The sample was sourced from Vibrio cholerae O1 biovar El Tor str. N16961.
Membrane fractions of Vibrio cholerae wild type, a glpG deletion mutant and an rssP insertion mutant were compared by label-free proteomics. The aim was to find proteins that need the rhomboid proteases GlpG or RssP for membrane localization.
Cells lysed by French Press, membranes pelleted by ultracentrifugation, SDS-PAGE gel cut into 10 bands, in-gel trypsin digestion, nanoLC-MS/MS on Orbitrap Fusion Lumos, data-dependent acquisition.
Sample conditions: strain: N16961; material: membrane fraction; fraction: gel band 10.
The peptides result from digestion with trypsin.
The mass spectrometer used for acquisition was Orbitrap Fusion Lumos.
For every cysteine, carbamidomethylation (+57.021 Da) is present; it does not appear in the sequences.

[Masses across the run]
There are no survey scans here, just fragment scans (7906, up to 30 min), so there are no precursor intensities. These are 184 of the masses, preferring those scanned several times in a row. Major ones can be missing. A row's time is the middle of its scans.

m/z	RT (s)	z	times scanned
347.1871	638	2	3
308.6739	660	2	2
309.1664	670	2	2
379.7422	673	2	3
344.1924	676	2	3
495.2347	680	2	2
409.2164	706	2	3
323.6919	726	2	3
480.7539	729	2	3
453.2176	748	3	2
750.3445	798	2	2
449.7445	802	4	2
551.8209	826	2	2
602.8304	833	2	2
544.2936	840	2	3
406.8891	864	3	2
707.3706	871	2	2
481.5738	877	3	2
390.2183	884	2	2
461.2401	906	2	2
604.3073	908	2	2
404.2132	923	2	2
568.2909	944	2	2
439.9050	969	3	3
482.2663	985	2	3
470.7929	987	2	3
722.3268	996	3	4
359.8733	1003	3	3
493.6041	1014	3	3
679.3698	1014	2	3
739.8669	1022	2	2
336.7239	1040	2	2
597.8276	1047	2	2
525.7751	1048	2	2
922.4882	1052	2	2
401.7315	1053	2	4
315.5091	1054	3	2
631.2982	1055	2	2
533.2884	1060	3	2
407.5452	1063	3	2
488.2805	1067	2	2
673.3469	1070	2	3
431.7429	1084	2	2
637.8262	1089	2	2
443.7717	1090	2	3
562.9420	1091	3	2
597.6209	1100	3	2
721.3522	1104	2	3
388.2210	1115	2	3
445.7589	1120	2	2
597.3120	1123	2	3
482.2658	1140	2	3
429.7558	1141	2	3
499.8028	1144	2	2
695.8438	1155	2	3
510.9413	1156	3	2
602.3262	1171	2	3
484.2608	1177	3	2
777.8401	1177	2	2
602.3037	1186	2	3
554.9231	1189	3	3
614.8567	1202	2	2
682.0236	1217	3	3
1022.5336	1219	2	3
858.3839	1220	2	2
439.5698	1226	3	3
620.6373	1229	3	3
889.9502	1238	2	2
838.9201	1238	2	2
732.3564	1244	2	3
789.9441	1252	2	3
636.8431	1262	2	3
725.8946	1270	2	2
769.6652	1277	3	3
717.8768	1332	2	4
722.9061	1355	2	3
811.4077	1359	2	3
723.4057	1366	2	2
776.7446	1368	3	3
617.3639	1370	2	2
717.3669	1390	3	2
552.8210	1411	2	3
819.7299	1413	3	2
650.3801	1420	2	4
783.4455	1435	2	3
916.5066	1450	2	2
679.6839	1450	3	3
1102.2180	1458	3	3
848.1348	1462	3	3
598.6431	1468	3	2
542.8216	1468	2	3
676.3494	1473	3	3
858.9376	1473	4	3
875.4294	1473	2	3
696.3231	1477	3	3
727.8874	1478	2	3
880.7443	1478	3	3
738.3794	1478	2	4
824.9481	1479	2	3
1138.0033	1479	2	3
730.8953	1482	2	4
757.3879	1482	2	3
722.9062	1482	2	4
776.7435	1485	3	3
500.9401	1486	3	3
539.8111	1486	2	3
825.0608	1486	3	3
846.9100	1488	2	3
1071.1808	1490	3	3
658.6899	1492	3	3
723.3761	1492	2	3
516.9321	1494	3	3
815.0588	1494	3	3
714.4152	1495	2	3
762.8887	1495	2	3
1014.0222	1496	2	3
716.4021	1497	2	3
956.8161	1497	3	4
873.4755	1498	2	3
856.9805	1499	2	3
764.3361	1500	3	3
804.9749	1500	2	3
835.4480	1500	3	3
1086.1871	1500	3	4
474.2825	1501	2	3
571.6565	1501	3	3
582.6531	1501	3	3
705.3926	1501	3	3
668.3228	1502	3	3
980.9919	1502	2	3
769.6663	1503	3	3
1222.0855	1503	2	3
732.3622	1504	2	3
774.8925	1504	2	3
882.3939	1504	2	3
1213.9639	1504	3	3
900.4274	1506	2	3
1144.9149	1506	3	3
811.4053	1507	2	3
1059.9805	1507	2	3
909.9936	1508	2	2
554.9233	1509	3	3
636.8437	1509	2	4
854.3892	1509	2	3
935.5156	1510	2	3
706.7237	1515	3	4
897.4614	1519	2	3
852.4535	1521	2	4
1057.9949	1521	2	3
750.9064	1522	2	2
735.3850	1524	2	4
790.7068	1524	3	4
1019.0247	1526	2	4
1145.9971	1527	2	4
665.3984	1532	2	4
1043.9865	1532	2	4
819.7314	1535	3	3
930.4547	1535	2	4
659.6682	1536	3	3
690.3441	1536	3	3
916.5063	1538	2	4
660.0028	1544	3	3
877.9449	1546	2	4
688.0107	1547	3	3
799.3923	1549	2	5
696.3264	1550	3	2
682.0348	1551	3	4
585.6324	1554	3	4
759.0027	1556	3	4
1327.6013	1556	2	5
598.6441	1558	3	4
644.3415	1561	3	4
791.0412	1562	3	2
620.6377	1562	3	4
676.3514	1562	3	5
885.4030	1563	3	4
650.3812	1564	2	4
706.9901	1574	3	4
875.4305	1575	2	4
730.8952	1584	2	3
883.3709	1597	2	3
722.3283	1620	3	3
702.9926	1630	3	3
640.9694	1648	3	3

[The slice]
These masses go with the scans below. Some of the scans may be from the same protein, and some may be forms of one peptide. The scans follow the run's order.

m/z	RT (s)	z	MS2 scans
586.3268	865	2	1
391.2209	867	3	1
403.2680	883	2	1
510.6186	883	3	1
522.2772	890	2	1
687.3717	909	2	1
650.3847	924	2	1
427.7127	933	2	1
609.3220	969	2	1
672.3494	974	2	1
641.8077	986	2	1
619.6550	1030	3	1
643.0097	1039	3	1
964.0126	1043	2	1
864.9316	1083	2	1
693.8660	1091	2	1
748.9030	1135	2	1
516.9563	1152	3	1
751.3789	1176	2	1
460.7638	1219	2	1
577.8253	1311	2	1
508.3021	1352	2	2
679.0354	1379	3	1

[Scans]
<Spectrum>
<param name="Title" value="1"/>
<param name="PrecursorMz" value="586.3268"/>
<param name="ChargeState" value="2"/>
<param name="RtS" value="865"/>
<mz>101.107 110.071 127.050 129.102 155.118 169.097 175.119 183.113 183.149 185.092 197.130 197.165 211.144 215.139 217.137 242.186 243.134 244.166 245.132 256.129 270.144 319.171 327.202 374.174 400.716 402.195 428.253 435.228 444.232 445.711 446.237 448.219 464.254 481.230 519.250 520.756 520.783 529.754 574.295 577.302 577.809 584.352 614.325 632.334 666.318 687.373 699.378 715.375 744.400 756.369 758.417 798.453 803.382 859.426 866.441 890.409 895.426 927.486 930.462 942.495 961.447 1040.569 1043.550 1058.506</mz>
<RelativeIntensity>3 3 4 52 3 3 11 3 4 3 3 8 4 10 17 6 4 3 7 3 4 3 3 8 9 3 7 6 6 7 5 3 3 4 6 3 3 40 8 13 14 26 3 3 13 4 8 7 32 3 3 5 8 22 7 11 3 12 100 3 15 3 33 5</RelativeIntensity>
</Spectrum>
Peaks accounted for:
- y1 +R, 175.119
- y4 +AAE, 446.237
- y5 +Q, 574.295
- y6 +L, 687.373
- y7 +G, 744.400
- y8 +D, 859.426
- y9 +A, 930.462
- y10 +I, 1043.550
- b2 +KI, 242.186
- b4 +AD, 428.253
- a1, 101.107
- precursor-NH3²⁺, 577.809
Interpretation: KIADGLQAAER, probability 99%
Source protein: ATP synthase subunit b (atpF, Q9KNH1)

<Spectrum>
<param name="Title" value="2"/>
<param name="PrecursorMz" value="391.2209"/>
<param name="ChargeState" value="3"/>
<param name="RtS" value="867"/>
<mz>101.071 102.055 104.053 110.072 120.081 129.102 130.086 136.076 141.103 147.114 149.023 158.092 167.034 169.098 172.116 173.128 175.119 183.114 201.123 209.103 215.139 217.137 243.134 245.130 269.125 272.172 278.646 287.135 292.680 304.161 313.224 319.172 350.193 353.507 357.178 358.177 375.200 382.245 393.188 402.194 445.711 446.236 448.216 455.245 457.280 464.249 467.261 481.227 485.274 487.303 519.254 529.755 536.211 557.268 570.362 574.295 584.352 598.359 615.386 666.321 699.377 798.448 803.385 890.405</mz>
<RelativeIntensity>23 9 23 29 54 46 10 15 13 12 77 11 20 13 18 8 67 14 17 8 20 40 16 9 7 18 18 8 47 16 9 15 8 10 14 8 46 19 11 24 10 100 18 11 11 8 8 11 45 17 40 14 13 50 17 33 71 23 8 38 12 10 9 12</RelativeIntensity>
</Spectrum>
The same neutral mass as scan 1, at another charge and at about the same time. The peaks in common include that scan's y1, y4 and y5.
Peaks accounted for:
- y1 +R, 175.119
- y2 +E, 304.161
- y3 +A, 375.200
- y4 +A, 446.236
- y5 +Q, 574.295
- b3 +KIA, 313.224
- b5 +DG, 485.274
- b6 +L, 598.359
- y1-NH3, 158.092
- y2-NH3, 287.135
- y3-NH3, 358.177
- y5-NH3, 557.268
- y5-H2O²⁺, 278.646
- b5-H2O, 467.261
- a5, 457.280
- a6, 570.362
- int. IADG, 357.178
- Imm-Q, 101.071
- Imm-E, 102.055
Interpretation: KIADGLQAAER, probability 99%
Source protein: ATP synthase subunit b (atpF, Q9KNH1)
Likely co-fragmented peptide: LPASHFAEGSR, charge 3, m/z 391.20; its peaks: y3 319.172, y4 448.216, y5 519.254, y6 666.321, y7 803.385

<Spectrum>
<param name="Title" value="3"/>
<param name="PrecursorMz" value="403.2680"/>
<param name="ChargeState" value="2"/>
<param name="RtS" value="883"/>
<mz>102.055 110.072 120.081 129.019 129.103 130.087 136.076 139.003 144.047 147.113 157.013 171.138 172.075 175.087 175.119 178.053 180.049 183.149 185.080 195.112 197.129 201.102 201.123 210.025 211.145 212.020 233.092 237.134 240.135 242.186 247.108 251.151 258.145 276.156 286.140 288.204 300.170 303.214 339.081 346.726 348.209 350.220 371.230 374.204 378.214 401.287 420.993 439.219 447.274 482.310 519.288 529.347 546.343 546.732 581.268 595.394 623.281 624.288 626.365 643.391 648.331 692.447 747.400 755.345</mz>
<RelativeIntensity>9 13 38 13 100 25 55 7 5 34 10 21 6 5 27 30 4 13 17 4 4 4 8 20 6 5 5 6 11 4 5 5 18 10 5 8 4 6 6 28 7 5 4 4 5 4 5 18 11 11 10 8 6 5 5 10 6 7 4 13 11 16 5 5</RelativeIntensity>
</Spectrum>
Peaks accounted for:
- y1 +K, 147.113
- y4 +HVV, 482.310
- y5 +I, 595.394
- y6 +P, 692.447
- y6²⁺, 346.726
- b2 +LP, 211.145
- y1-H2O, 129.103
- y1-NH3, 130.087
- a2, 183.149
- Imm-H, 110.072
Interpretation: LPIHVVK, probability 90%
Source protein: RNA polymerase sigma factor RpoS (rpoS, O51804)

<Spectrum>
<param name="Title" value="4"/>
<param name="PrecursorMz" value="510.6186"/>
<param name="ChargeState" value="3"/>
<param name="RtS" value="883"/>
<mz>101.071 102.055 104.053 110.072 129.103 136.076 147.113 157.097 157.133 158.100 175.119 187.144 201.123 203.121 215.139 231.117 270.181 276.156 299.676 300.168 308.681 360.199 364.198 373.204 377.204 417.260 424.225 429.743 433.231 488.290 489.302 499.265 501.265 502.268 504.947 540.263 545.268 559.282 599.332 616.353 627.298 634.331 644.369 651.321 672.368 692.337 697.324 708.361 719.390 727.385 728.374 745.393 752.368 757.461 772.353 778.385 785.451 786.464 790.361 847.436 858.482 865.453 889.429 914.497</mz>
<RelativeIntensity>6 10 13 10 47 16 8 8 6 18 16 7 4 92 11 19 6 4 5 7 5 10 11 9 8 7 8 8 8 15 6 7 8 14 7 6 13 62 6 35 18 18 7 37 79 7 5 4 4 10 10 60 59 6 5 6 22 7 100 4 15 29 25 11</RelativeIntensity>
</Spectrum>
Peaks accounted for:
- y1 +R, 175.119
- y3 +NK, 417.260
- y4 +A, 488.290
- y5 +Q, 616.353
- y5²⁺, 308.681
- y6 +E, 745.393
- y6²⁺, 373.204
- y7 +I, 858.482
- y7²⁺, 429.743
- b5, 559.282
- b6 +L, 672.368
- b7 +I, 785.451
- b8 +E, 914.497
- y5-NH3, 599.332
- y5-NH3²⁺, 300.168
- y6-H2O, 727.385
- y6-NH3, 728.374
- y6-H2O²⁺, 364.198
- a6, 644.369
- a7, 757.461
- precursor-NH3³⁺, 504.947
- Imm-Q, 101.071
- Imm-E, 102.055
Interpretation: RTATELIEQANKR, probability 99%
Source protein: ATP synthase subunit b (atpF, Q9KNH1)
Likely co-fragmented peptide: GVLTYQGQR, charge 2, m/z 511.27; its peaks: b2 157.097, b3 270.181, y3 360.199, y5 651.321, y6 752.368, b8 847.436, y7 865.453

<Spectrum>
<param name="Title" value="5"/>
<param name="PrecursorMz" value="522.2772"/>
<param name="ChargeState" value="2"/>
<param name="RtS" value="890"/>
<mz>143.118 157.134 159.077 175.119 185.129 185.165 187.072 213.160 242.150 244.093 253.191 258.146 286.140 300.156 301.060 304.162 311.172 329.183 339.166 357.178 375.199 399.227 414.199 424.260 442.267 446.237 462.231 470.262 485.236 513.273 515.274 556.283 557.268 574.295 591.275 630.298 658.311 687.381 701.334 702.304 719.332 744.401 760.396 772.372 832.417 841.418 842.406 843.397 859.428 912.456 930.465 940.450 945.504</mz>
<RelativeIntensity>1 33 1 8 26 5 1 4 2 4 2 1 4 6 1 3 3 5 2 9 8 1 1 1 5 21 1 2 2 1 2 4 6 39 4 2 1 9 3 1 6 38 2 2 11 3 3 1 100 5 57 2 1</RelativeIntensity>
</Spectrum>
Compared with scan 1, the neutral mass is about 128.10 Da lighter. Recurring here: that scan's y1, y4, y5, y6, y7, y8 and y9. Moved by the same mass: scan 1's b4 to 300.156 (b3 here).
Peaks accounted for:
- y1 +R, 175.119
- y2 +E, 304.162
- y3 +A, 375.199
- y4 +A, 446.237
- y5 +Q, 574.295
- y6 +L, 687.381
- y7 +G, 744.401
- y8 +D, 859.428
- y9 +A, 930.465
- b2 +IA, 185.129
- b3 +D, 300.156
- b4 +G, 357.178
- b5 +L, 470.262
- y5-H2O, 556.283
- y5-NH3, 557.268
- y8-H2O, 841.418
- y8-NH3, 842.406
- y9-H2O, 912.456
- b4-H2O, 339.166
- a2, 157.134
- a4, 329.183
- a5, 442.267
- precursor-H2O²⁺, 513.273
- int. AD, 187.072
- int. LQ, 242.150
- int. ADG, 244.093
- int. DGL, 286.140
- int. DGLQ, 414.199
Interpretation: IADGLQAAER, probability 99%
Source protein: ATP synthase subunit b (atpF, Q9KNH1)
Likely co-fragmented peptide: TGNAADWGPR, charge 2, m/z 522.75; its peaks: b2 159.077, y4 515.274, y5 630.298, y6 701.334, y7 772.372

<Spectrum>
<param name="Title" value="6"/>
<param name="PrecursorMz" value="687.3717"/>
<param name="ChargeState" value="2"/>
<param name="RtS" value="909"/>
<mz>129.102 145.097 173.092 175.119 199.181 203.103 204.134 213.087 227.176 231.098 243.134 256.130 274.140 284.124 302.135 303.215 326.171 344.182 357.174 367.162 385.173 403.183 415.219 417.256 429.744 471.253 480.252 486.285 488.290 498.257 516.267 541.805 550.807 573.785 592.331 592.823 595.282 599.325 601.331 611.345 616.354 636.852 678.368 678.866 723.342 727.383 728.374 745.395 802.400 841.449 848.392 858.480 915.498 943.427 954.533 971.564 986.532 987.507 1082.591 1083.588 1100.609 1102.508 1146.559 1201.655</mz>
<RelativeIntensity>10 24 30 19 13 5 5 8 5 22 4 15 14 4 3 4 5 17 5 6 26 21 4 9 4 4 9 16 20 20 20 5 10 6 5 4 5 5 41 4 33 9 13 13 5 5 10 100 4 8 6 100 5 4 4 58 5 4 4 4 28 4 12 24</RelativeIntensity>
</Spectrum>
Relative to scan 4, the neutral mass is about 156.11 Da lighter. Shared peaks include that scan's y1, y3, y4, y5, y6, y7 and y7²⁺. Moved by the same mass: that scan's b5 to 403.183 (b4 here), b6 to 516.267 (b5 here).
Peaks accounted for:
- y1 +R, 175.119
- y2 +K, 303.215
- y3 +N, 417.256
- y4 +A, 488.290
- y5 +Q, 616.354
- y6 +E, 745.395
- y7 +I, 858.480
- y7²⁺, 429.744
- y8 +L, 971.564
- y8²⁺, 486.285
- y9 +E, 1100.609
- y9²⁺, 550.807
- y10 +T, 1201.655
- y10²⁺, 601.331
- y11²⁺ +A, 636.852
- b2 +TA, 173.092
- b3 +T, 274.140
- b4 +E, 403.183
- b5 +L, 516.267
- y5-NH3, 599.325
- y6-H2O, 727.383
- y6-NH3, 728.374
- y7-NH3, 841.449
- y8-NH3, 954.533
- y9-H2O, 1082.591
- y9-NH3, 1083.588
- y9-H2O²⁺, 541.805
- y10-H2O²⁺, 592.331
- y10-NH3²⁺, 592.823
- b3-H2O, 256.130
- b4-H2O, 385.173
- b5-H2O, 498.257
- b6-H2O, 611.345
- a2, 145.097
- precursor-H2O²⁺, 678.368
- precursor-NH3²⁺, 678.866
- int. LI-CO, 199.181
- int. TE-CO, 203.103
- int. TE-H2O, 213.087
- int. LI, 227.176
- int. TE, 231.098
- int. EL, 243.134
- int. ATE-H2O, 284.124
- int. ATE, 302.135
- int. TEL-H2O, 326.171
- int. TEL, 344.182
- int. ATEL, 415.219
Interpretation: TATELIEQANKR, probability 99%
Source protein: ATP synthase subunit b (atpF, Q9KNH1)

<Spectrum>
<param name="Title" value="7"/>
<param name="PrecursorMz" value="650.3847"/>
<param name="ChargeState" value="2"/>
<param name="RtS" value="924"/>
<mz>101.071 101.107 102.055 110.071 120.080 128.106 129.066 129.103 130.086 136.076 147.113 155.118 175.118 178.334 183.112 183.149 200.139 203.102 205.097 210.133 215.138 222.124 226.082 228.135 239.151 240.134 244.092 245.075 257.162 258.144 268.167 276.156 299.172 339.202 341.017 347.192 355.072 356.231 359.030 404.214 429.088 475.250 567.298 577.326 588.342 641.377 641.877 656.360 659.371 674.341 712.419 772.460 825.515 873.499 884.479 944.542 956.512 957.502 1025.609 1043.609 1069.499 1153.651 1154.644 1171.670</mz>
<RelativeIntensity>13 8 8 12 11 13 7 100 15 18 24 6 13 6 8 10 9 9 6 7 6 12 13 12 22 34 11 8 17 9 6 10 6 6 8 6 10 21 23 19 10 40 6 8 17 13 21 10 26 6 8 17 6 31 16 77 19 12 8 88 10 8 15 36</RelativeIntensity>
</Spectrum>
Peaks accounted for:
- y1 +K, 147.113
- y2 +E, 276.156
- y3 +A, 347.192
- y4 +G, 404.214
- y5 +A, 475.250
- y6 +I, 588.342
- y7 +A, 659.371
- y8 +L, 772.460
- y9 +T, 873.499
- y10 +A, 944.542
- y11 +V, 1043.609
- y12 +Q, 1171.670
- b2 +KQ, 257.162
- b3 +V, 356.231
- b8, 825.515
- b12, 1153.651
- b12²⁺, 577.326
- y1-H2O, 129.103
- y1-NH3, 130.086
- y2-H2O, 258.144
- y11-H2O, 1025.609
- y12-NH3, 1154.644
- b2-H2O, 239.151
- b2-NH3, 240.134
- b3-NH3, 339.202
- a1, 101.107
- precursor-H2O²⁺, 641.377
- precursor-NH3²⁺, 641.877
- int. AG, 129.066
- int. QV-CO, 200.139
- int. TL, 215.138
- int. QV, 228.135
- int. QVA, 299.172
- Imm-Q, 101.071
- Imm-E, 102.055
Interpretation: KQVATLAIAGAEK, probability 99%
Source protein: ATP synthase subunit b (atpF, Q9KNH1)

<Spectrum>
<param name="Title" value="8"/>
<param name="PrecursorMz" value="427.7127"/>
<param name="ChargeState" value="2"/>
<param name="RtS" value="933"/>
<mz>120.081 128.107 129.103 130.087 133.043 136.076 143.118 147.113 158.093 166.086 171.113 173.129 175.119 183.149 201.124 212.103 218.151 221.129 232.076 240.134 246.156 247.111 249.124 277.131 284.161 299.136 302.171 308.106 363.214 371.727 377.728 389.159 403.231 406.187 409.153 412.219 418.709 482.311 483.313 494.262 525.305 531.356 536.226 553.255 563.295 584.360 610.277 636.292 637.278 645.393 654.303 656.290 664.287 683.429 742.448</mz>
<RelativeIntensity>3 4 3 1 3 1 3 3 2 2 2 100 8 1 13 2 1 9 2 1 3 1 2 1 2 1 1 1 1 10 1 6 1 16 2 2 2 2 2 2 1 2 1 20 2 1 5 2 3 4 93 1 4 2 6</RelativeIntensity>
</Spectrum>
Peaks accounted for:
- y1 +R, 175.119
- y2 +A, 246.156
- y3 +C, 406.187
- y4 +F, 553.255
- y4²⁺, 277.131
- y5 +T, 654.303
- b2 +SI, 201.124
- b3 +T, 302.171
- y1-NH3, 158.093
- y3-NH3, 389.159
- y4-NH3, 536.226
- y5-H2O, 636.292
- y5-NH3, 637.278
- b3-H2O, 284.161
- a2, 173.129
- precursor-H2O²⁺, 418.709
- int. TF-CO, 221.129
- int. CA, 232.076
- int. TF, 249.124
- int. FC, 308.106
- int. TFC, 409.153
- Imm-F, 120.081
- Imm-C(cam), 133.043
Interpretation: SITFCAR, probability 99%
Source protein: Phosphate acetyltransferase (pta, Q9KT08)

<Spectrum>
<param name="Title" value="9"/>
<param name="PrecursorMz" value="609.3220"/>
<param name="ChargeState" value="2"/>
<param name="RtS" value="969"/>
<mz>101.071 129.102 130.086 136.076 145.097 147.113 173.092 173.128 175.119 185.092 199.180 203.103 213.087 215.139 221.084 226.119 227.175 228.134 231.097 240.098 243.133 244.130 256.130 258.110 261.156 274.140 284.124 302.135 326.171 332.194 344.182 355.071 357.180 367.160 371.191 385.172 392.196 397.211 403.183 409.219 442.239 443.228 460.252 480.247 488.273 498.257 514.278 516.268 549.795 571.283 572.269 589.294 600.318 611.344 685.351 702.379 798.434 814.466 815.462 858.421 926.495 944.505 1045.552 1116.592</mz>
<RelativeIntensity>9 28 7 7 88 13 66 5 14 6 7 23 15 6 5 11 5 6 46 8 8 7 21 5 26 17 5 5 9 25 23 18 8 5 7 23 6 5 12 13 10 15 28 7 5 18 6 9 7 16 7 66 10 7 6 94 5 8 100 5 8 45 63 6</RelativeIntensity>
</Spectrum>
Compared with scan 6, this peptide measures about 156.10 Da lighter. Shared peaks include that scan's b2, b3, b4 and b5. Shifted by that mass: scan 6's y2 to 147.113 (y1 here), y3 to 261.156 (y2 here), y4 to 332.194 (y3 here), y5 to 460.252 (y4 here), y6 to 589.294 (y5 here).
Peaks accounted for:
- y1 +K, 147.113
- y2 +N, 261.156
- y3 +A, 332.194
- y4 +Q, 460.252
- y5 +E, 589.294
- y6 +I, 702.379
- y7 +L, 815.462
- y8 +E, 944.505
- y9 +T, 1045.552
- y10 +A, 1116.592
- b2 +TA, 173.092
- b3 +T, 274.140
- b4 +E, 403.183
- b5 +L, 516.268
- y1-H2O, 129.102
- y1-NH3, 130.086
- y2-NH3, 244.130
- y4-H2O, 442.239
- y4-NH3, 443.228
- y5-H2O, 571.283
- y5-NH3, 572.269
- y6-NH3, 685.351
- y7-NH3, 798.434
- y8-H2O, 926.495
- y9-H2O²⁺, 514.278
- y10-H2O²⁺, 549.795
- b3-H2O, 256.130
- b4-H2O, 385.172
- b5-H2O, 498.257
- b6-H2O, 611.344
- a2, 145.097
- a5, 488.273
- precursor-H2O²⁺, 600.318
- int. LI-CO, 199.180
- int. TE-CO, 203.103
- int. TE-H2O, 213.087
- int. EL-CO, 215.139
- int. LI, 227.175
- int. TE, 231.097
- int. EQ-H2O, 240.098
- int. EL, 243.133
- int. EQ, 258.110
- int. ATE-H2O, 284.124
- int. ATE, 302.135
- int. TEL-H2O, 326.171
- int. TEL, 344.182
- int. IEQ, 371.191
- Imm-Q, 101.071
Interpretation: TATELIEQANK, probability 99%
Source protein: ATP synthase subunit b (atpF, Q9KNH1)

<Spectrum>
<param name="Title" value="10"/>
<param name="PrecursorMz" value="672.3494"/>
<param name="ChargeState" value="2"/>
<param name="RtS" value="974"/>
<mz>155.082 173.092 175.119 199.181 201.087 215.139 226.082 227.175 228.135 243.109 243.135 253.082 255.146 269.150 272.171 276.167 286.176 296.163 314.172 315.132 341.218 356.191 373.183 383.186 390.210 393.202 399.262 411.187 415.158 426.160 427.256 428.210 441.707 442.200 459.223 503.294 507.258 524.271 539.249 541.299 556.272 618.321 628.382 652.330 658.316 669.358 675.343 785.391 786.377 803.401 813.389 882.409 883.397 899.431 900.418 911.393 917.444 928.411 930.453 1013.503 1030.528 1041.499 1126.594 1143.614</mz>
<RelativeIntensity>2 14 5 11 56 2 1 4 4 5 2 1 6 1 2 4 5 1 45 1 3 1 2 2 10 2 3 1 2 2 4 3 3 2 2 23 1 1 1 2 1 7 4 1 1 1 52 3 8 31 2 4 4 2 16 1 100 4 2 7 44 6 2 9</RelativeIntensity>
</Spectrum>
Peaks accounted for:
- y1 +R, 175.119
- y2 +T, 276.167
- y3 +N, 390.210
- y4 +I, 503.294
- y5 +D, 618.321
- y6 +G, 675.343
- y7 +Q, 803.401
- y8 +N, 917.444
- y8²⁺, 459.223
- y9 +I, 1030.528
- y10 +I, 1143.614
- b2 +AE, 201.087
- b3 +I, 314.172
- b4 +I, 427.256
- b5 +N, 541.299
- b6 +Q, 669.358
- y3-NH3, 373.183
- y6-NH3, 658.316
- y7-H2O, 785.391
- y7-NH3, 786.377
- y7-H2O²⁺, 393.202
- y8-H2O, 899.431
- y8-NH3, 900.418
- y9-NH3, 1013.503
- y9-NH3²⁺, 507.258
- y10-NH3, 1126.594
- b3-H2O, 296.163
- b5-NH3, 524.271
- b6-NH3, 652.330
- a2, 173.092
- a3, 286.176
- a4, 399.262
- int. II-CO, 199.181
- int. EI-CO, 215.139
- int. II, 227.175
- int. IN, 228.135
- int. NQ, 243.109
- int. EI, 243.135
- int. IIN, 341.218
- int. INQ, 356.191
- int. NQGD, 415.158
Interpretation: AEIINQGDINTR, probability 99%
Source protein: Phosphate acetyltransferase (pta, Q9KT08)

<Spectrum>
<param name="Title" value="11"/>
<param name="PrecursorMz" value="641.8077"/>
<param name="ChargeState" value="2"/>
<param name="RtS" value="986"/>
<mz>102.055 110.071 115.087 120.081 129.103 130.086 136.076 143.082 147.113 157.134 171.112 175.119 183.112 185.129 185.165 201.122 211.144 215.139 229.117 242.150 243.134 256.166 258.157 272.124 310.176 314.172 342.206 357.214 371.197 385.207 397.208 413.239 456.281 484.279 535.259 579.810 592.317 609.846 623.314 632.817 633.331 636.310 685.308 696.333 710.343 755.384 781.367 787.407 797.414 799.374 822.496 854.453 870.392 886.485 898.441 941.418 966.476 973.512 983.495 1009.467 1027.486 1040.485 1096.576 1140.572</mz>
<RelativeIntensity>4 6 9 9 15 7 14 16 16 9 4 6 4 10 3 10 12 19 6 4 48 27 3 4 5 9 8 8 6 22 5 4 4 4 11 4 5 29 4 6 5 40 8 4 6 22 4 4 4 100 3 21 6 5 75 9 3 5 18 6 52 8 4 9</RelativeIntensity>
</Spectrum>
Peaks accounted for:
- y1 +K, 147.113
- y6, 623.314
- y7 +S, 710.343
- y9 +AC, 941.418
- y10 +V, 1040.485
- b2 +IE, 243.134
- b3 +V, 342.206
- b4 +A, 413.239
- y1-H2O, 129.103
- y1-NH3, 130.086
- a2, 215.139
- Imm-E, 102.055
- Imm-F, 120.081
Interpretation: IEVACSNFGGTK, probability 99%
Source protein: Phosphate acetyltransferase (pta, Q9KT08)

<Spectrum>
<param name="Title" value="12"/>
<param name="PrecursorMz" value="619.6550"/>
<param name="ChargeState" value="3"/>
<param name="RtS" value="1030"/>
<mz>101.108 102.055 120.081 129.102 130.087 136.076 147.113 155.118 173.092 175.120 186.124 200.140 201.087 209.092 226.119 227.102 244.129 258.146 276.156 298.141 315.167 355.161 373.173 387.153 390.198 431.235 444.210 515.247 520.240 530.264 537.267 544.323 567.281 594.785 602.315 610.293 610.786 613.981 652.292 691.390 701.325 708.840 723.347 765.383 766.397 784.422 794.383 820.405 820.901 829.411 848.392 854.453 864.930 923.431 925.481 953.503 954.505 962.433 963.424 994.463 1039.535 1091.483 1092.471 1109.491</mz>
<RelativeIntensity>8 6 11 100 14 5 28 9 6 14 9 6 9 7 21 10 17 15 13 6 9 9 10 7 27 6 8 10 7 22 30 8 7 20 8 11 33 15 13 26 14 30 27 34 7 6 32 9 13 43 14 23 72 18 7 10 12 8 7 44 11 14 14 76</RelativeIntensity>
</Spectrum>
Peaks accounted for:
- y1 +R, 175.120
- y9²⁺, 530.264
- y10²⁺ +E, 594.785
- y11²⁺ +D, 652.292
- y12²⁺ +I, 708.840
- y13²⁺ +I, 765.383
- y14²⁺ +Q, 829.411
- y15²⁺ +A, 864.930
- b2 +KA, 200.140
- y14-H2O²⁺, 820.405
- y14-NH3²⁺, 820.901
- a1, 101.108
- precursor-NH3³⁺, 613.981
- Imm-E, 102.055
Interpretation: KAQIIDEAREEAQAER, probability 99%
Source protein: ATP synthase subunit b (atpF, Q9KNH1)
Likely co-fragmented peptide: KDAEAWFNEK, charge 2, m/z 619.30; its peaks: y1 147.113, b2 244.129, y2 276.156, b3 315.167, y3 390.198, b4 444.210, b5 515.247, y4 537.267, b6 701.325, y5 723.347, y6 794.383, b7 848.392, y7 923.431, b8 962.433, y8 994.463, b9 1091.483, y9 1109.491

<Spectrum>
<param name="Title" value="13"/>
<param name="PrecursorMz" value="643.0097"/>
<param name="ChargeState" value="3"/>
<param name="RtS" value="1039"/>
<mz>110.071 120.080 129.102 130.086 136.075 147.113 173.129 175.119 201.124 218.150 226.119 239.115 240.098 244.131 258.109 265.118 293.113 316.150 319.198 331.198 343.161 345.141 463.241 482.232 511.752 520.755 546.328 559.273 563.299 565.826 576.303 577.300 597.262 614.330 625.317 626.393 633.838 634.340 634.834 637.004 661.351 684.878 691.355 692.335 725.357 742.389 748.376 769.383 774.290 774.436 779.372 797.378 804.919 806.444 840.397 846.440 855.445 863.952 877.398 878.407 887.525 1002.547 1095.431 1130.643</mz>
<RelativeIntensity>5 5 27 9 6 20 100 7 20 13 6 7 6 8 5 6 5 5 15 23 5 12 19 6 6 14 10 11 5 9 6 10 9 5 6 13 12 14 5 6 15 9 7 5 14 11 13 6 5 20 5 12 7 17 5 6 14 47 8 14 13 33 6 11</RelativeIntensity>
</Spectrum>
Peaks accounted for:
- y1 +K, 147.113
- y2 +A, 218.150
- y3 +T, 319.198
- y5 +NI, 546.328
- y6 +D, 661.351
- y7 +L, 774.436
- y8 +I, 887.525
- y9 +D, 1002.547
- y10 +K, 1130.643
- y10²⁺, 565.826
- y12²⁺ +TH, 684.878
- y13²⁺ +D, 742.389
- y14²⁺ +K, 806.444
- y15²⁺ +D, 863.952
- y15³⁺, 576.303
- b2 +SI, 201.124
- b3 +D, 316.150
- b5 +KD, 559.273
- b7 +TH, 797.378
- b8²⁺ +K, 463.241
- b9²⁺ +D, 520.755
- b10²⁺ +I, 577.300
- b11²⁺ +L, 633.838
- b12²⁺ +D, 691.355
- b13²⁺ +N, 748.376
- b14²⁺ +I, 804.919
- b15²⁺ +T, 855.445
- y1-H2O, 129.102
- y1-NH3, 130.086
- b7-H2O, 779.372
- b9-H2O²⁺, 511.752
- b15-H2O²⁺, 846.440
- a2, 173.129
- a7, 769.383
- precursor-H2O³⁺, 637.004
- int. TH, 239.115
- int. DK, 244.131
- int. LDN, 343.161
- Imm-H, 110.071
- b11²⁺ iso1, 634.340
Interpretation: SIDKDTHKDILDNITAK, probability 99%
Source protein: ATP synthase subunit b (atpF, Q9KNH1)

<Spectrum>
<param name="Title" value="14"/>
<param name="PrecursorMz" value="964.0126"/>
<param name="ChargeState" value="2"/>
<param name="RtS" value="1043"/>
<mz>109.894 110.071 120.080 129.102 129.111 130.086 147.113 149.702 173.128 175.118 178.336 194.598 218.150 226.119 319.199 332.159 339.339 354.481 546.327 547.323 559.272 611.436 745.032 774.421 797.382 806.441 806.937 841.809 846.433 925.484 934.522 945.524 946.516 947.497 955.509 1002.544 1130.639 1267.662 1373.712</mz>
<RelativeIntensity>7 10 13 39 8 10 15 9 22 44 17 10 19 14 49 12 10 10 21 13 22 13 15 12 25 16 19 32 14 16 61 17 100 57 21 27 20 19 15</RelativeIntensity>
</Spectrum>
Same neutral mass as scan 13, in a different charge state and at about the same time. The peaks in common include that scan's y1, y2, y3, y5, y7, y9, y10 and y14²⁺.
Peaks accounted for:
- y1 +K, 147.113
- y2 +A, 218.150
- y3 +T, 319.199
- y5 +NI, 546.327
- y7 +LD, 774.421
- y9 +DI, 1002.544
- y10 +K, 1130.639
- y14²⁺, 806.441
- b5, 559.272
- b7 +TH, 797.382
- b8 +K, 925.484
- y1-H2O, 129.102
- y1-NH3, 130.086
- b15-H2O²⁺, 846.433
- a2, 173.128
- precursor-NH3²⁺, 955.509
- Imm-H, 110.071
- y14²⁺ iso1, 806.937
Interpretation: SIDKDTHKDILDNITAK, probability 99%
Source protein: ATP synthase subunit b (atpF, Q9KNH1)

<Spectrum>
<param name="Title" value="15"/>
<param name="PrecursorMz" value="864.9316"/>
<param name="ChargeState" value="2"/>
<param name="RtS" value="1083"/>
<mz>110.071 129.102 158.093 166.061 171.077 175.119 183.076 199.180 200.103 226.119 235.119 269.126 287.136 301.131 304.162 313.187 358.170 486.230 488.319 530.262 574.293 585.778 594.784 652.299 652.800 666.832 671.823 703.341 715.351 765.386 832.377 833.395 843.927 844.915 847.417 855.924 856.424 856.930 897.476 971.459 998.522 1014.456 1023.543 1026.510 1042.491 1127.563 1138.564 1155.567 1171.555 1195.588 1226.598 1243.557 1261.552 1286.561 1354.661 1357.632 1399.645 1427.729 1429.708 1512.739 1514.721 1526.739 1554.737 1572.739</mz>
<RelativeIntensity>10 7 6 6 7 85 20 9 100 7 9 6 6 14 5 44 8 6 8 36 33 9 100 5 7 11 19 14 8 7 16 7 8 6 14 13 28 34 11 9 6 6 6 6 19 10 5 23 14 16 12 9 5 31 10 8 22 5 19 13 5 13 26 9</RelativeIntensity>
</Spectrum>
Relative to scan 12, the neutral mass is about 128.09 Da lighter. Recurring here: scan 12's y1, y9²⁺, y10²⁺, y11²⁺ and y13²⁺.
Peaks accounted for:
- y1 +R, 175.119
- y2 +E, 304.162
- y5 +AQA, 574.293
- y6 +E, 703.341
- y7 +E, 832.377
- y9²⁺ +AR, 530.262
- y10²⁺ +E, 594.784
- y11²⁺ +D, 652.299
- y13²⁺ +II, 765.386
- b2 +AQ, 200.103
- b3 +I, 313.187
- b8, 897.476
- b9 +E, 1026.510
- b10 +E, 1155.567
- b11 +A, 1226.598
- b12 +Q, 1354.661
- b14 +AE, 1554.737
- y1-NH3, 158.093
- y2-NH3, 287.136
- y3-NH3, 358.170
- y4-NH3, 486.230
- y8-NH3, 971.459
- y9-NH3, 1042.491
- y10-H2O²⁺, 585.778
- y11-NH3, 1286.561
- y12-NH3, 1399.645
- y13-NH3, 1512.739
- b2-NH3, 183.076
- a9, 998.522
- a10, 1127.563
- a14, 1526.739
- precursor-H2O²⁺, 855.924
- precursor-NH3²⁺, 856.424
- y11²⁺ iso1, 652.800
- precursor-NH3²⁺ iso1, 856.930
Interpretation: AQIIDEAREEAQAER, probability 99%
Source protein: ATP synthase subunit b (atpF, Q9KNH1)

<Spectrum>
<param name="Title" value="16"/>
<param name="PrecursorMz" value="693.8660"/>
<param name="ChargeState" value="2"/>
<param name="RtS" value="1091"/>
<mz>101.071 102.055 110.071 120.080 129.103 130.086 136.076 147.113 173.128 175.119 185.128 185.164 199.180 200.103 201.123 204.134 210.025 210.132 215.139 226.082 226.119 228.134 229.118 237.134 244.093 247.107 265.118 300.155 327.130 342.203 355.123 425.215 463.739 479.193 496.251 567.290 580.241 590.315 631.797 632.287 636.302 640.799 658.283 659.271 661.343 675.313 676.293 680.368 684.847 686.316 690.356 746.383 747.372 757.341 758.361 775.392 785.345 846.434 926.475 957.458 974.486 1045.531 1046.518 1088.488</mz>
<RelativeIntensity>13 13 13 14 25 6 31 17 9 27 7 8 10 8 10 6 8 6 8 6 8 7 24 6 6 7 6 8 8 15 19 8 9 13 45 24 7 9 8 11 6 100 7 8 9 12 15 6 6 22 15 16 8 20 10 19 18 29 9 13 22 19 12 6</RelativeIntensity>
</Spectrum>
Peaks accounted for:
- y1 +K, 147.113
- y5, 590.315
- y6 +A, 661.343
- y7 +N, 775.392
- y8 +A, 846.434
- y9 +Q, 974.486
- y10 +A, 1045.531
- b2 +LD, 229.118
- b3 +L, 342.203
- y1-H2O, 129.103
- y1-NH3, 130.086
- y7-NH3, 758.361
- y9-NH3, 957.458
- a2, 201.123
- precursor-H2O²⁺, 684.847
- int. DLA, 300.155
- Imm-Q, 101.071
Interpretation: LDLAQANASDQLK, probability 99%
Source protein: ATP synthase subunit b (atpF, Q9KNH1)

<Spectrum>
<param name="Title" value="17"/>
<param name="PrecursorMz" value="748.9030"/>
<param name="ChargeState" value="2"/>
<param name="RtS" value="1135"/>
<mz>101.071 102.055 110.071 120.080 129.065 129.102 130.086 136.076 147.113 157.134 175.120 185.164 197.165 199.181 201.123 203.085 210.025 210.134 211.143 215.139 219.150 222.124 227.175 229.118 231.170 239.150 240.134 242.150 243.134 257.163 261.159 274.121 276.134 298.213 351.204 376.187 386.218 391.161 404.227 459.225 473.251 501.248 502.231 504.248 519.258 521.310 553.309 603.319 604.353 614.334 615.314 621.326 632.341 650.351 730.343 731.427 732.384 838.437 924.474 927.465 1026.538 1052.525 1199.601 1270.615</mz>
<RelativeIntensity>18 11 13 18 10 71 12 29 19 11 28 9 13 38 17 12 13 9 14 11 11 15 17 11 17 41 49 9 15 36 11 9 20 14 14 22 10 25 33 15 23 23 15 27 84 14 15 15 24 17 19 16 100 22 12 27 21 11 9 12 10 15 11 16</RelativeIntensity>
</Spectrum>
Peaks accounted for:
- y1 +K, 147.113
- y2 +N, 261.159
- y9, 924.474
- y11 +GA, 1052.525
- y12 +F, 1199.601
- y13 +A, 1270.615
- b2 +II, 227.175
- b3 +A, 298.213
- y1-H2O, 129.102
- y1-NH3, 130.086
- a2, 199.181
- Imm-F, 120.080
Interpretation: IIAFGASTSSTSINK, probability 90%
Source protein: NADPH-dependent FMN reductase-like domain-containing protein (VC_2111, Q9KQ90)

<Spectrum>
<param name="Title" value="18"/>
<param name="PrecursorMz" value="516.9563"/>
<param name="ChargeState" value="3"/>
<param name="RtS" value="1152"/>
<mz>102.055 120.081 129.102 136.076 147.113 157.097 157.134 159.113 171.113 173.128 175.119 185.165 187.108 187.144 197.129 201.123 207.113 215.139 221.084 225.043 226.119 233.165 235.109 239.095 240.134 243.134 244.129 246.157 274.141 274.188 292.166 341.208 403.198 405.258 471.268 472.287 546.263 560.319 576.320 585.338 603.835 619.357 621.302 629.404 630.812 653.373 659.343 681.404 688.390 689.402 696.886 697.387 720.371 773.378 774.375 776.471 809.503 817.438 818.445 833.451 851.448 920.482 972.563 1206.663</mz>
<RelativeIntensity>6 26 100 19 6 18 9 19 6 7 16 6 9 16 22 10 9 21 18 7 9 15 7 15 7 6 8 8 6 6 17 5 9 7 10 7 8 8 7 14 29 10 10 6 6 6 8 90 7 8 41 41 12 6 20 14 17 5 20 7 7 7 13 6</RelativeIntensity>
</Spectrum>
Peaks accounted for:
- y1 +R, 175.119
- y4 +AQP, 471.268
- y6 +PI, 681.404
- y6²⁺, 341.208
- y7 +K, 809.503
- y7²⁺, 405.258
- y8 +Y, 972.563
- y9²⁺ +F, 560.319
- y10 +S, 1206.663
- y10²⁺, 603.835
- y11²⁺ +V, 653.373
- y12²⁺ +S, 696.886
- b2 +GV, 157.097
- b3 +S, 244.129
- b3-H2O, 226.119
- a2, 129.102
- int. VS-CO, 159.113
- int. VS, 187.108
- int. SF-CO, 207.113
- int. SF, 235.109
- int. SVS, 274.141
- int. YK, 292.166
- Imm-F, 120.081
- Imm-Y, 136.076
- y12²⁺ iso1, 697.387
Interpretation: GVSVSFYKPIAQPR, probability 99%
Source protein: Phosphate acetyltransferase (pta, Q9KT08)

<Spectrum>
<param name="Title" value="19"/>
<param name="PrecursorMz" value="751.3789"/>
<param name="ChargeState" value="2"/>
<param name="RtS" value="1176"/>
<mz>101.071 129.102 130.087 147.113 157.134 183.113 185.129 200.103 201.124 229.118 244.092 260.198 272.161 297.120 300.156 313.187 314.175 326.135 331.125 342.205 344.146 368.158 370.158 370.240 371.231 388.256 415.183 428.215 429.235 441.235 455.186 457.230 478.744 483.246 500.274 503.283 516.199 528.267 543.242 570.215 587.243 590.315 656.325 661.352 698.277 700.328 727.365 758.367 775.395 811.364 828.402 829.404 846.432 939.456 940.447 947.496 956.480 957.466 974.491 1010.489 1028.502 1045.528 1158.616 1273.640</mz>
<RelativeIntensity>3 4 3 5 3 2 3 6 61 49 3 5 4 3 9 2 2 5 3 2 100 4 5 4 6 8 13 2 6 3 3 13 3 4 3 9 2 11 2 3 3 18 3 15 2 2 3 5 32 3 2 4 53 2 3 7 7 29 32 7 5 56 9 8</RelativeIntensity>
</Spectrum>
Relative to scan 16, this peptide measures about 115.03 Da heavier. The peaks in common include scan 16's y1, y5, y6, y7, y8, y9 and y10. Shifted by that mass: that scan's b2 to 344.146 (b3 here), b3 to 457.230 (b4 here).
Peaks accounted for:
- y1 +K, 147.113
- y2 +L, 260.198
- y3 +Q, 388.256
- y4 +D, 503.283
- y5 +S, 590.315
- y6 +A, 661.352
- y7 +N, 775.395
- y8 +A, 846.432
- y9 +Q, 974.491
- y10 +A, 1045.528
- y11 +L, 1158.616
- y12 +D, 1273.640
- b2 +DL, 229.118
- b3 +D, 344.146
- b4 +L, 457.230
- b5 +A, 528.267
- b6 +Q, 656.325
- b7 +A, 727.365
- y1-H2O, 129.102
- y1-NH3, 130.087
- y3-NH3, 371.231
- y7-NH3, 758.367
- y8-NH3, 829.404
- y9-H2O, 956.480
- y9-NH3, 957.466
- y9-H2O²⁺, 478.744
- y10-NH3, 1028.502
- b3-H2O, 326.135
- a2, 201.124
- a4, 429.235
- a5, 500.274
- int. LA-CO, 157.134
- int. LA, 185.129
- int. AQ, 200.103
- int. DQ, 244.092
- int. DLA, 300.156
- int. LAQ, 313.187
- int. SDQ, 331.125
- int. LDL, 342.205
- int. DLAQ, 428.215
- Imm-Q, 101.071
Interpretation: DLDLAQANASDQLK, probability 99%
Source protein: ATP synthase subunit b (atpF, Q9KNH1)

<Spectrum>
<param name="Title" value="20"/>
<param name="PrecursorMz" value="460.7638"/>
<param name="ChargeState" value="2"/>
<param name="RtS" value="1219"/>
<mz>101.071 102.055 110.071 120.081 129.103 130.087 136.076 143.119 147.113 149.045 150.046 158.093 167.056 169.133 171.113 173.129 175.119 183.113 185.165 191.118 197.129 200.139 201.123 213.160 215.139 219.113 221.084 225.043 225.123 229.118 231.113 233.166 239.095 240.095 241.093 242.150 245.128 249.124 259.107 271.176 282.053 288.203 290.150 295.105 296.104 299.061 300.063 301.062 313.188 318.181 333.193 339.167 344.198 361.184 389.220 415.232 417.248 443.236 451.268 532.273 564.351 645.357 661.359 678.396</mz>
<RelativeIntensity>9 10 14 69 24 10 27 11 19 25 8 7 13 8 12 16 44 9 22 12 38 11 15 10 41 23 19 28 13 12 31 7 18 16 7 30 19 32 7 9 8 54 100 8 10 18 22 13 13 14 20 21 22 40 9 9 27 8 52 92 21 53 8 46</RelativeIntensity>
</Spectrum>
Peaks accounted for:
- y1 +R, 175.119
- y2 +L, 288.203
- y3 +Y, 451.268
- y4 +I, 564.351
- y5 +N, 678.396
- y1-NH3, 158.093
- y2-NH3, 271.176
- b2-H2O, 225.123
- b3-H2O, 339.167
- a1, 102.055
- a2, 215.139
- Imm-Y, 136.076
Interpretation: ELNIYLR, probability 99%
Source protein: RNA polymerase sigma factor RpoS (rpoS, O51804)

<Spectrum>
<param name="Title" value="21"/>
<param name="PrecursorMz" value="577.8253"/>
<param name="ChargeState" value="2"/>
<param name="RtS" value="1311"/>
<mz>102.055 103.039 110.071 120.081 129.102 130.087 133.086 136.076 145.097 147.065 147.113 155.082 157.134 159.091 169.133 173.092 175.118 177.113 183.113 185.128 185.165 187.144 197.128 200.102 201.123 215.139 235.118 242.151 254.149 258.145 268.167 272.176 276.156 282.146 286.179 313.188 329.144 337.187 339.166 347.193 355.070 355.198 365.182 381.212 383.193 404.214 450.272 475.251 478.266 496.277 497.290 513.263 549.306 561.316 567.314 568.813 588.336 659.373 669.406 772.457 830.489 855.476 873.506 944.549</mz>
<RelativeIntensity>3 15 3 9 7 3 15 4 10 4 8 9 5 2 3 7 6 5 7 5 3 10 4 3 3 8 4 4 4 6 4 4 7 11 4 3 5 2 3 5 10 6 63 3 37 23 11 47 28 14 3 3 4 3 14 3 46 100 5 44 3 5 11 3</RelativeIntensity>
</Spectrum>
Relative to scan 7, this peptide measures about 145.12 Da lighter. Shared peaks include that scan's y3, y4, y5, y6, y7, y8, y9 and y10.
Peaks accounted for:
- y1 +K, 147.113
- y2 +E, 276.156
- y3 +A, 347.193
- y4 +G, 404.214
- y5 +A, 475.251
- y6 +I, 588.336
- y7 +A, 659.373
- y8 +L, 772.457
- y9 +T, 873.506
- y10 +A, 944.549
- b3 +[-17.0265]-QVA, 282.146
- b4 +T, 383.193
- b5 +L, 496.277
- b6 +A, 567.314
- y1-H2O, 129.102
- y1-NH3, 130.087
- y2-H2O, 258.145
- b4-H2O, 365.182
- b5-H2O, 478.266
- b6-H2O, 549.306
- a2, 183.113
- a3, 254.149
- a4, 355.198
- int. AT-CO, 145.097
- int. AT-H2O, 155.082
- int. LA-CO, 157.134
- int. AT, 173.092
- int. LA, 185.128
- int. TL-CO, 187.144
- int. TL-H2O, 197.128
- int. AGA, 200.102
- int. TL, 215.139
- int. IAG, 242.151
- int. ATL-H2O, 268.167
- int. ATL, 286.179
- int. AIAG, 313.188
- int. AGAE, 329.144
- Imm-E, 102.055
Interpretation: [-17.0265]-QVATLAIAGAEK, probability 99%
Source protein: ATP synthase subunit b (atpF, Q9KNH1)

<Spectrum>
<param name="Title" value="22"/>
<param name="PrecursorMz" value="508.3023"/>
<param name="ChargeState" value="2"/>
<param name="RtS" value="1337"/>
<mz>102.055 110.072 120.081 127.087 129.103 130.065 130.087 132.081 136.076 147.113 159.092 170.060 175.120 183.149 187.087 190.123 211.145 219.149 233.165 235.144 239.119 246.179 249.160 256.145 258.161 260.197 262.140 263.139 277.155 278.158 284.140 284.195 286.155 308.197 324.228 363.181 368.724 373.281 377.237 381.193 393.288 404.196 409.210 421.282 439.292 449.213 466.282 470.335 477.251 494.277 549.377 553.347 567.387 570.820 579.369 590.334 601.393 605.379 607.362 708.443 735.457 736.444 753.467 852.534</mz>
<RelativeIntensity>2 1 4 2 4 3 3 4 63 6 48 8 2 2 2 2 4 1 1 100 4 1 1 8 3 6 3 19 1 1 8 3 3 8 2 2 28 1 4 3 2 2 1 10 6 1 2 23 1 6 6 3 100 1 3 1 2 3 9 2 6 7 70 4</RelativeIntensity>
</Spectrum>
Peaks accounted for:
- y1 +K, 147.113
- y2 +I, 260.197
- y3 +I, 373.281
- y4 +P, 470.335
- y5 +P, 567.387
- y5²⁺, 284.195
- y6 +W, 753.467
- y6²⁺, 377.237
- y7 +V, 852.534
- b2 +YV, 263.139
- y1-H2O, 129.103
- y1-NH3, 130.087
- y6-NH3, 736.444
- y6-NH3²⁺, 368.724
- a2, 235.144
- int. PI-CO, 183.149
- int. PI, 211.145
- int. WP-CO, 256.145
- int. VW-CO, 258.161
- int. WP, 284.140
- int. VW, 286.155
- int. PPI, 308.197
- int. PII, 324.228
- int. WPP, 381.193
- int. PPII, 421.282
- int. WPPI, 494.277
- Imm-Y, 136.076
- Imm-W, 159.092
Interpretation: YVWPPIIK, probability 99%
Source protein: ATP synthase subunit b (atpF, Q9KNH1)

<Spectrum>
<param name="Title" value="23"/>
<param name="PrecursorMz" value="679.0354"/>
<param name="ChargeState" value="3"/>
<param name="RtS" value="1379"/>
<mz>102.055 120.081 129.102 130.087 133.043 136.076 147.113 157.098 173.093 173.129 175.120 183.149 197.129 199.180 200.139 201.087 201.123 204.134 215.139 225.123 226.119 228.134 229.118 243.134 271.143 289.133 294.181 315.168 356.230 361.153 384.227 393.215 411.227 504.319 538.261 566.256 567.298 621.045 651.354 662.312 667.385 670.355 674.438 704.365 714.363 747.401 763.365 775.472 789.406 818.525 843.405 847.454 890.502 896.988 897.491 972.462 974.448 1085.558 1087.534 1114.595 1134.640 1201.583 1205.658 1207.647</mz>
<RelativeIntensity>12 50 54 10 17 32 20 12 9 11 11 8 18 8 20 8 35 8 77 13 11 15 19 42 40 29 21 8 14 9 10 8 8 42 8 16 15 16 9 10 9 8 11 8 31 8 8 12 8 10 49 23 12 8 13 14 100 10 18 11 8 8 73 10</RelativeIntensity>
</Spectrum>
Peaks accounted for:
- y1 +K, 147.113
- y2 +F, 294.181
- y3²⁺ +I, 204.134
- y4 +P, 504.319
- y7 +TGL, 775.472
- y8 +D, 890.502
- y11 +PAF, 1205.658
- y12²⁺ +K, 667.385
- y13²⁺ +C, 747.401
- y15²⁺ +SL, 847.454
- y16²⁺ +V, 896.988
- b2 +EL, 243.134
- y1-H2O, 129.102
- y1-NH3, 130.087
- b2-H2O, 225.123
- b4-H2O, 411.227
- a1, 102.055
- a2, 215.139
- int. SLC, 361.153
- Imm-F, 120.081
- Imm-C(cam), 133.043
- y16²⁺ iso1, 897.491
Interpretation: ELVSLCKPAFDTGLPIFK, probability 99%
Source protein: Phosphate acetyltransferase (pta, Q9KT08)

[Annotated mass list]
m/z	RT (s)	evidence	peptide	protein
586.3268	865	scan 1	KIADGLQAAER	atpF
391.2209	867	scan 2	KIADGLQAAER	atpF
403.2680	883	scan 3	LPIHVVK	rpoS
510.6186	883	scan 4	RTATELIEQANKR	atpF
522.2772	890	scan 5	IADGLQAAER	atpF
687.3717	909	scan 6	TATELIEQANKR	atpF
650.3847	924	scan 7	KQVATLAIAGAEK	atpF
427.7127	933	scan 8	SITFCAR	pta
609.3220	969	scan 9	TATELIEQANK	atpF
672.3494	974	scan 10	AEIINQGDINTR	pta
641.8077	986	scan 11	IEVACSNFGGTK	pta
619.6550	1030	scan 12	KAQIIDEAREEAQAER	atpF
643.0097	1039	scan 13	SIDKDTHKDILDNITAK	atpF
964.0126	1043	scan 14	SIDKDTHKDILDNITAK	atpF
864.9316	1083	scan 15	AQIIDEAREEAQAER	atpF
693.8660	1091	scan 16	LDLAQANASDQLK	atpF
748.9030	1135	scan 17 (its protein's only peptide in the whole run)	IIAFGASTSSTSINK	NADPH-dependent FMN reductase-like domain-containing protein (Q9KQ90) (rests on one peptide)
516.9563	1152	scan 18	GVSVSFYKPIAQPR	pta
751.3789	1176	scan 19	DLDLAQANASDQLK	atpF
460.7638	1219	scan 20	ELNIYLR	rpoS
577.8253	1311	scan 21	[-17.0265]-QVATLAIAGAEK	atpF
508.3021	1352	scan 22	YVWPPIIK	atpF
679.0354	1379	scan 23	ELVSLCKPAFDTGLPIFK	pta

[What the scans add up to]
- Scans 1, 2, 4, 5, 6, 7, 9, 12, 13, 14, 15, 16, 19, 21 and 22: 13 peptides of ATP synthase subunit b (atpF, Q9KNH1). These scans cover residues 24-31, 39-49, 53-66, 70-98, 122-134 and 139-155 of its 156 residues.
- Scans 3 and 20: 2 peptides of RNA polymerase sigma factor RpoS (rpoS, O51804). These scans cover residues 168-181 of its 335 residues.
- Scans 8, 10, 11, 18 and 23: 5 peptides of Phosphate acetyltransferase (pta, Q9KT08). These scans cover residues 31-44, 151-162, 240-251, 255-261 and 313-330 of its 714 residues.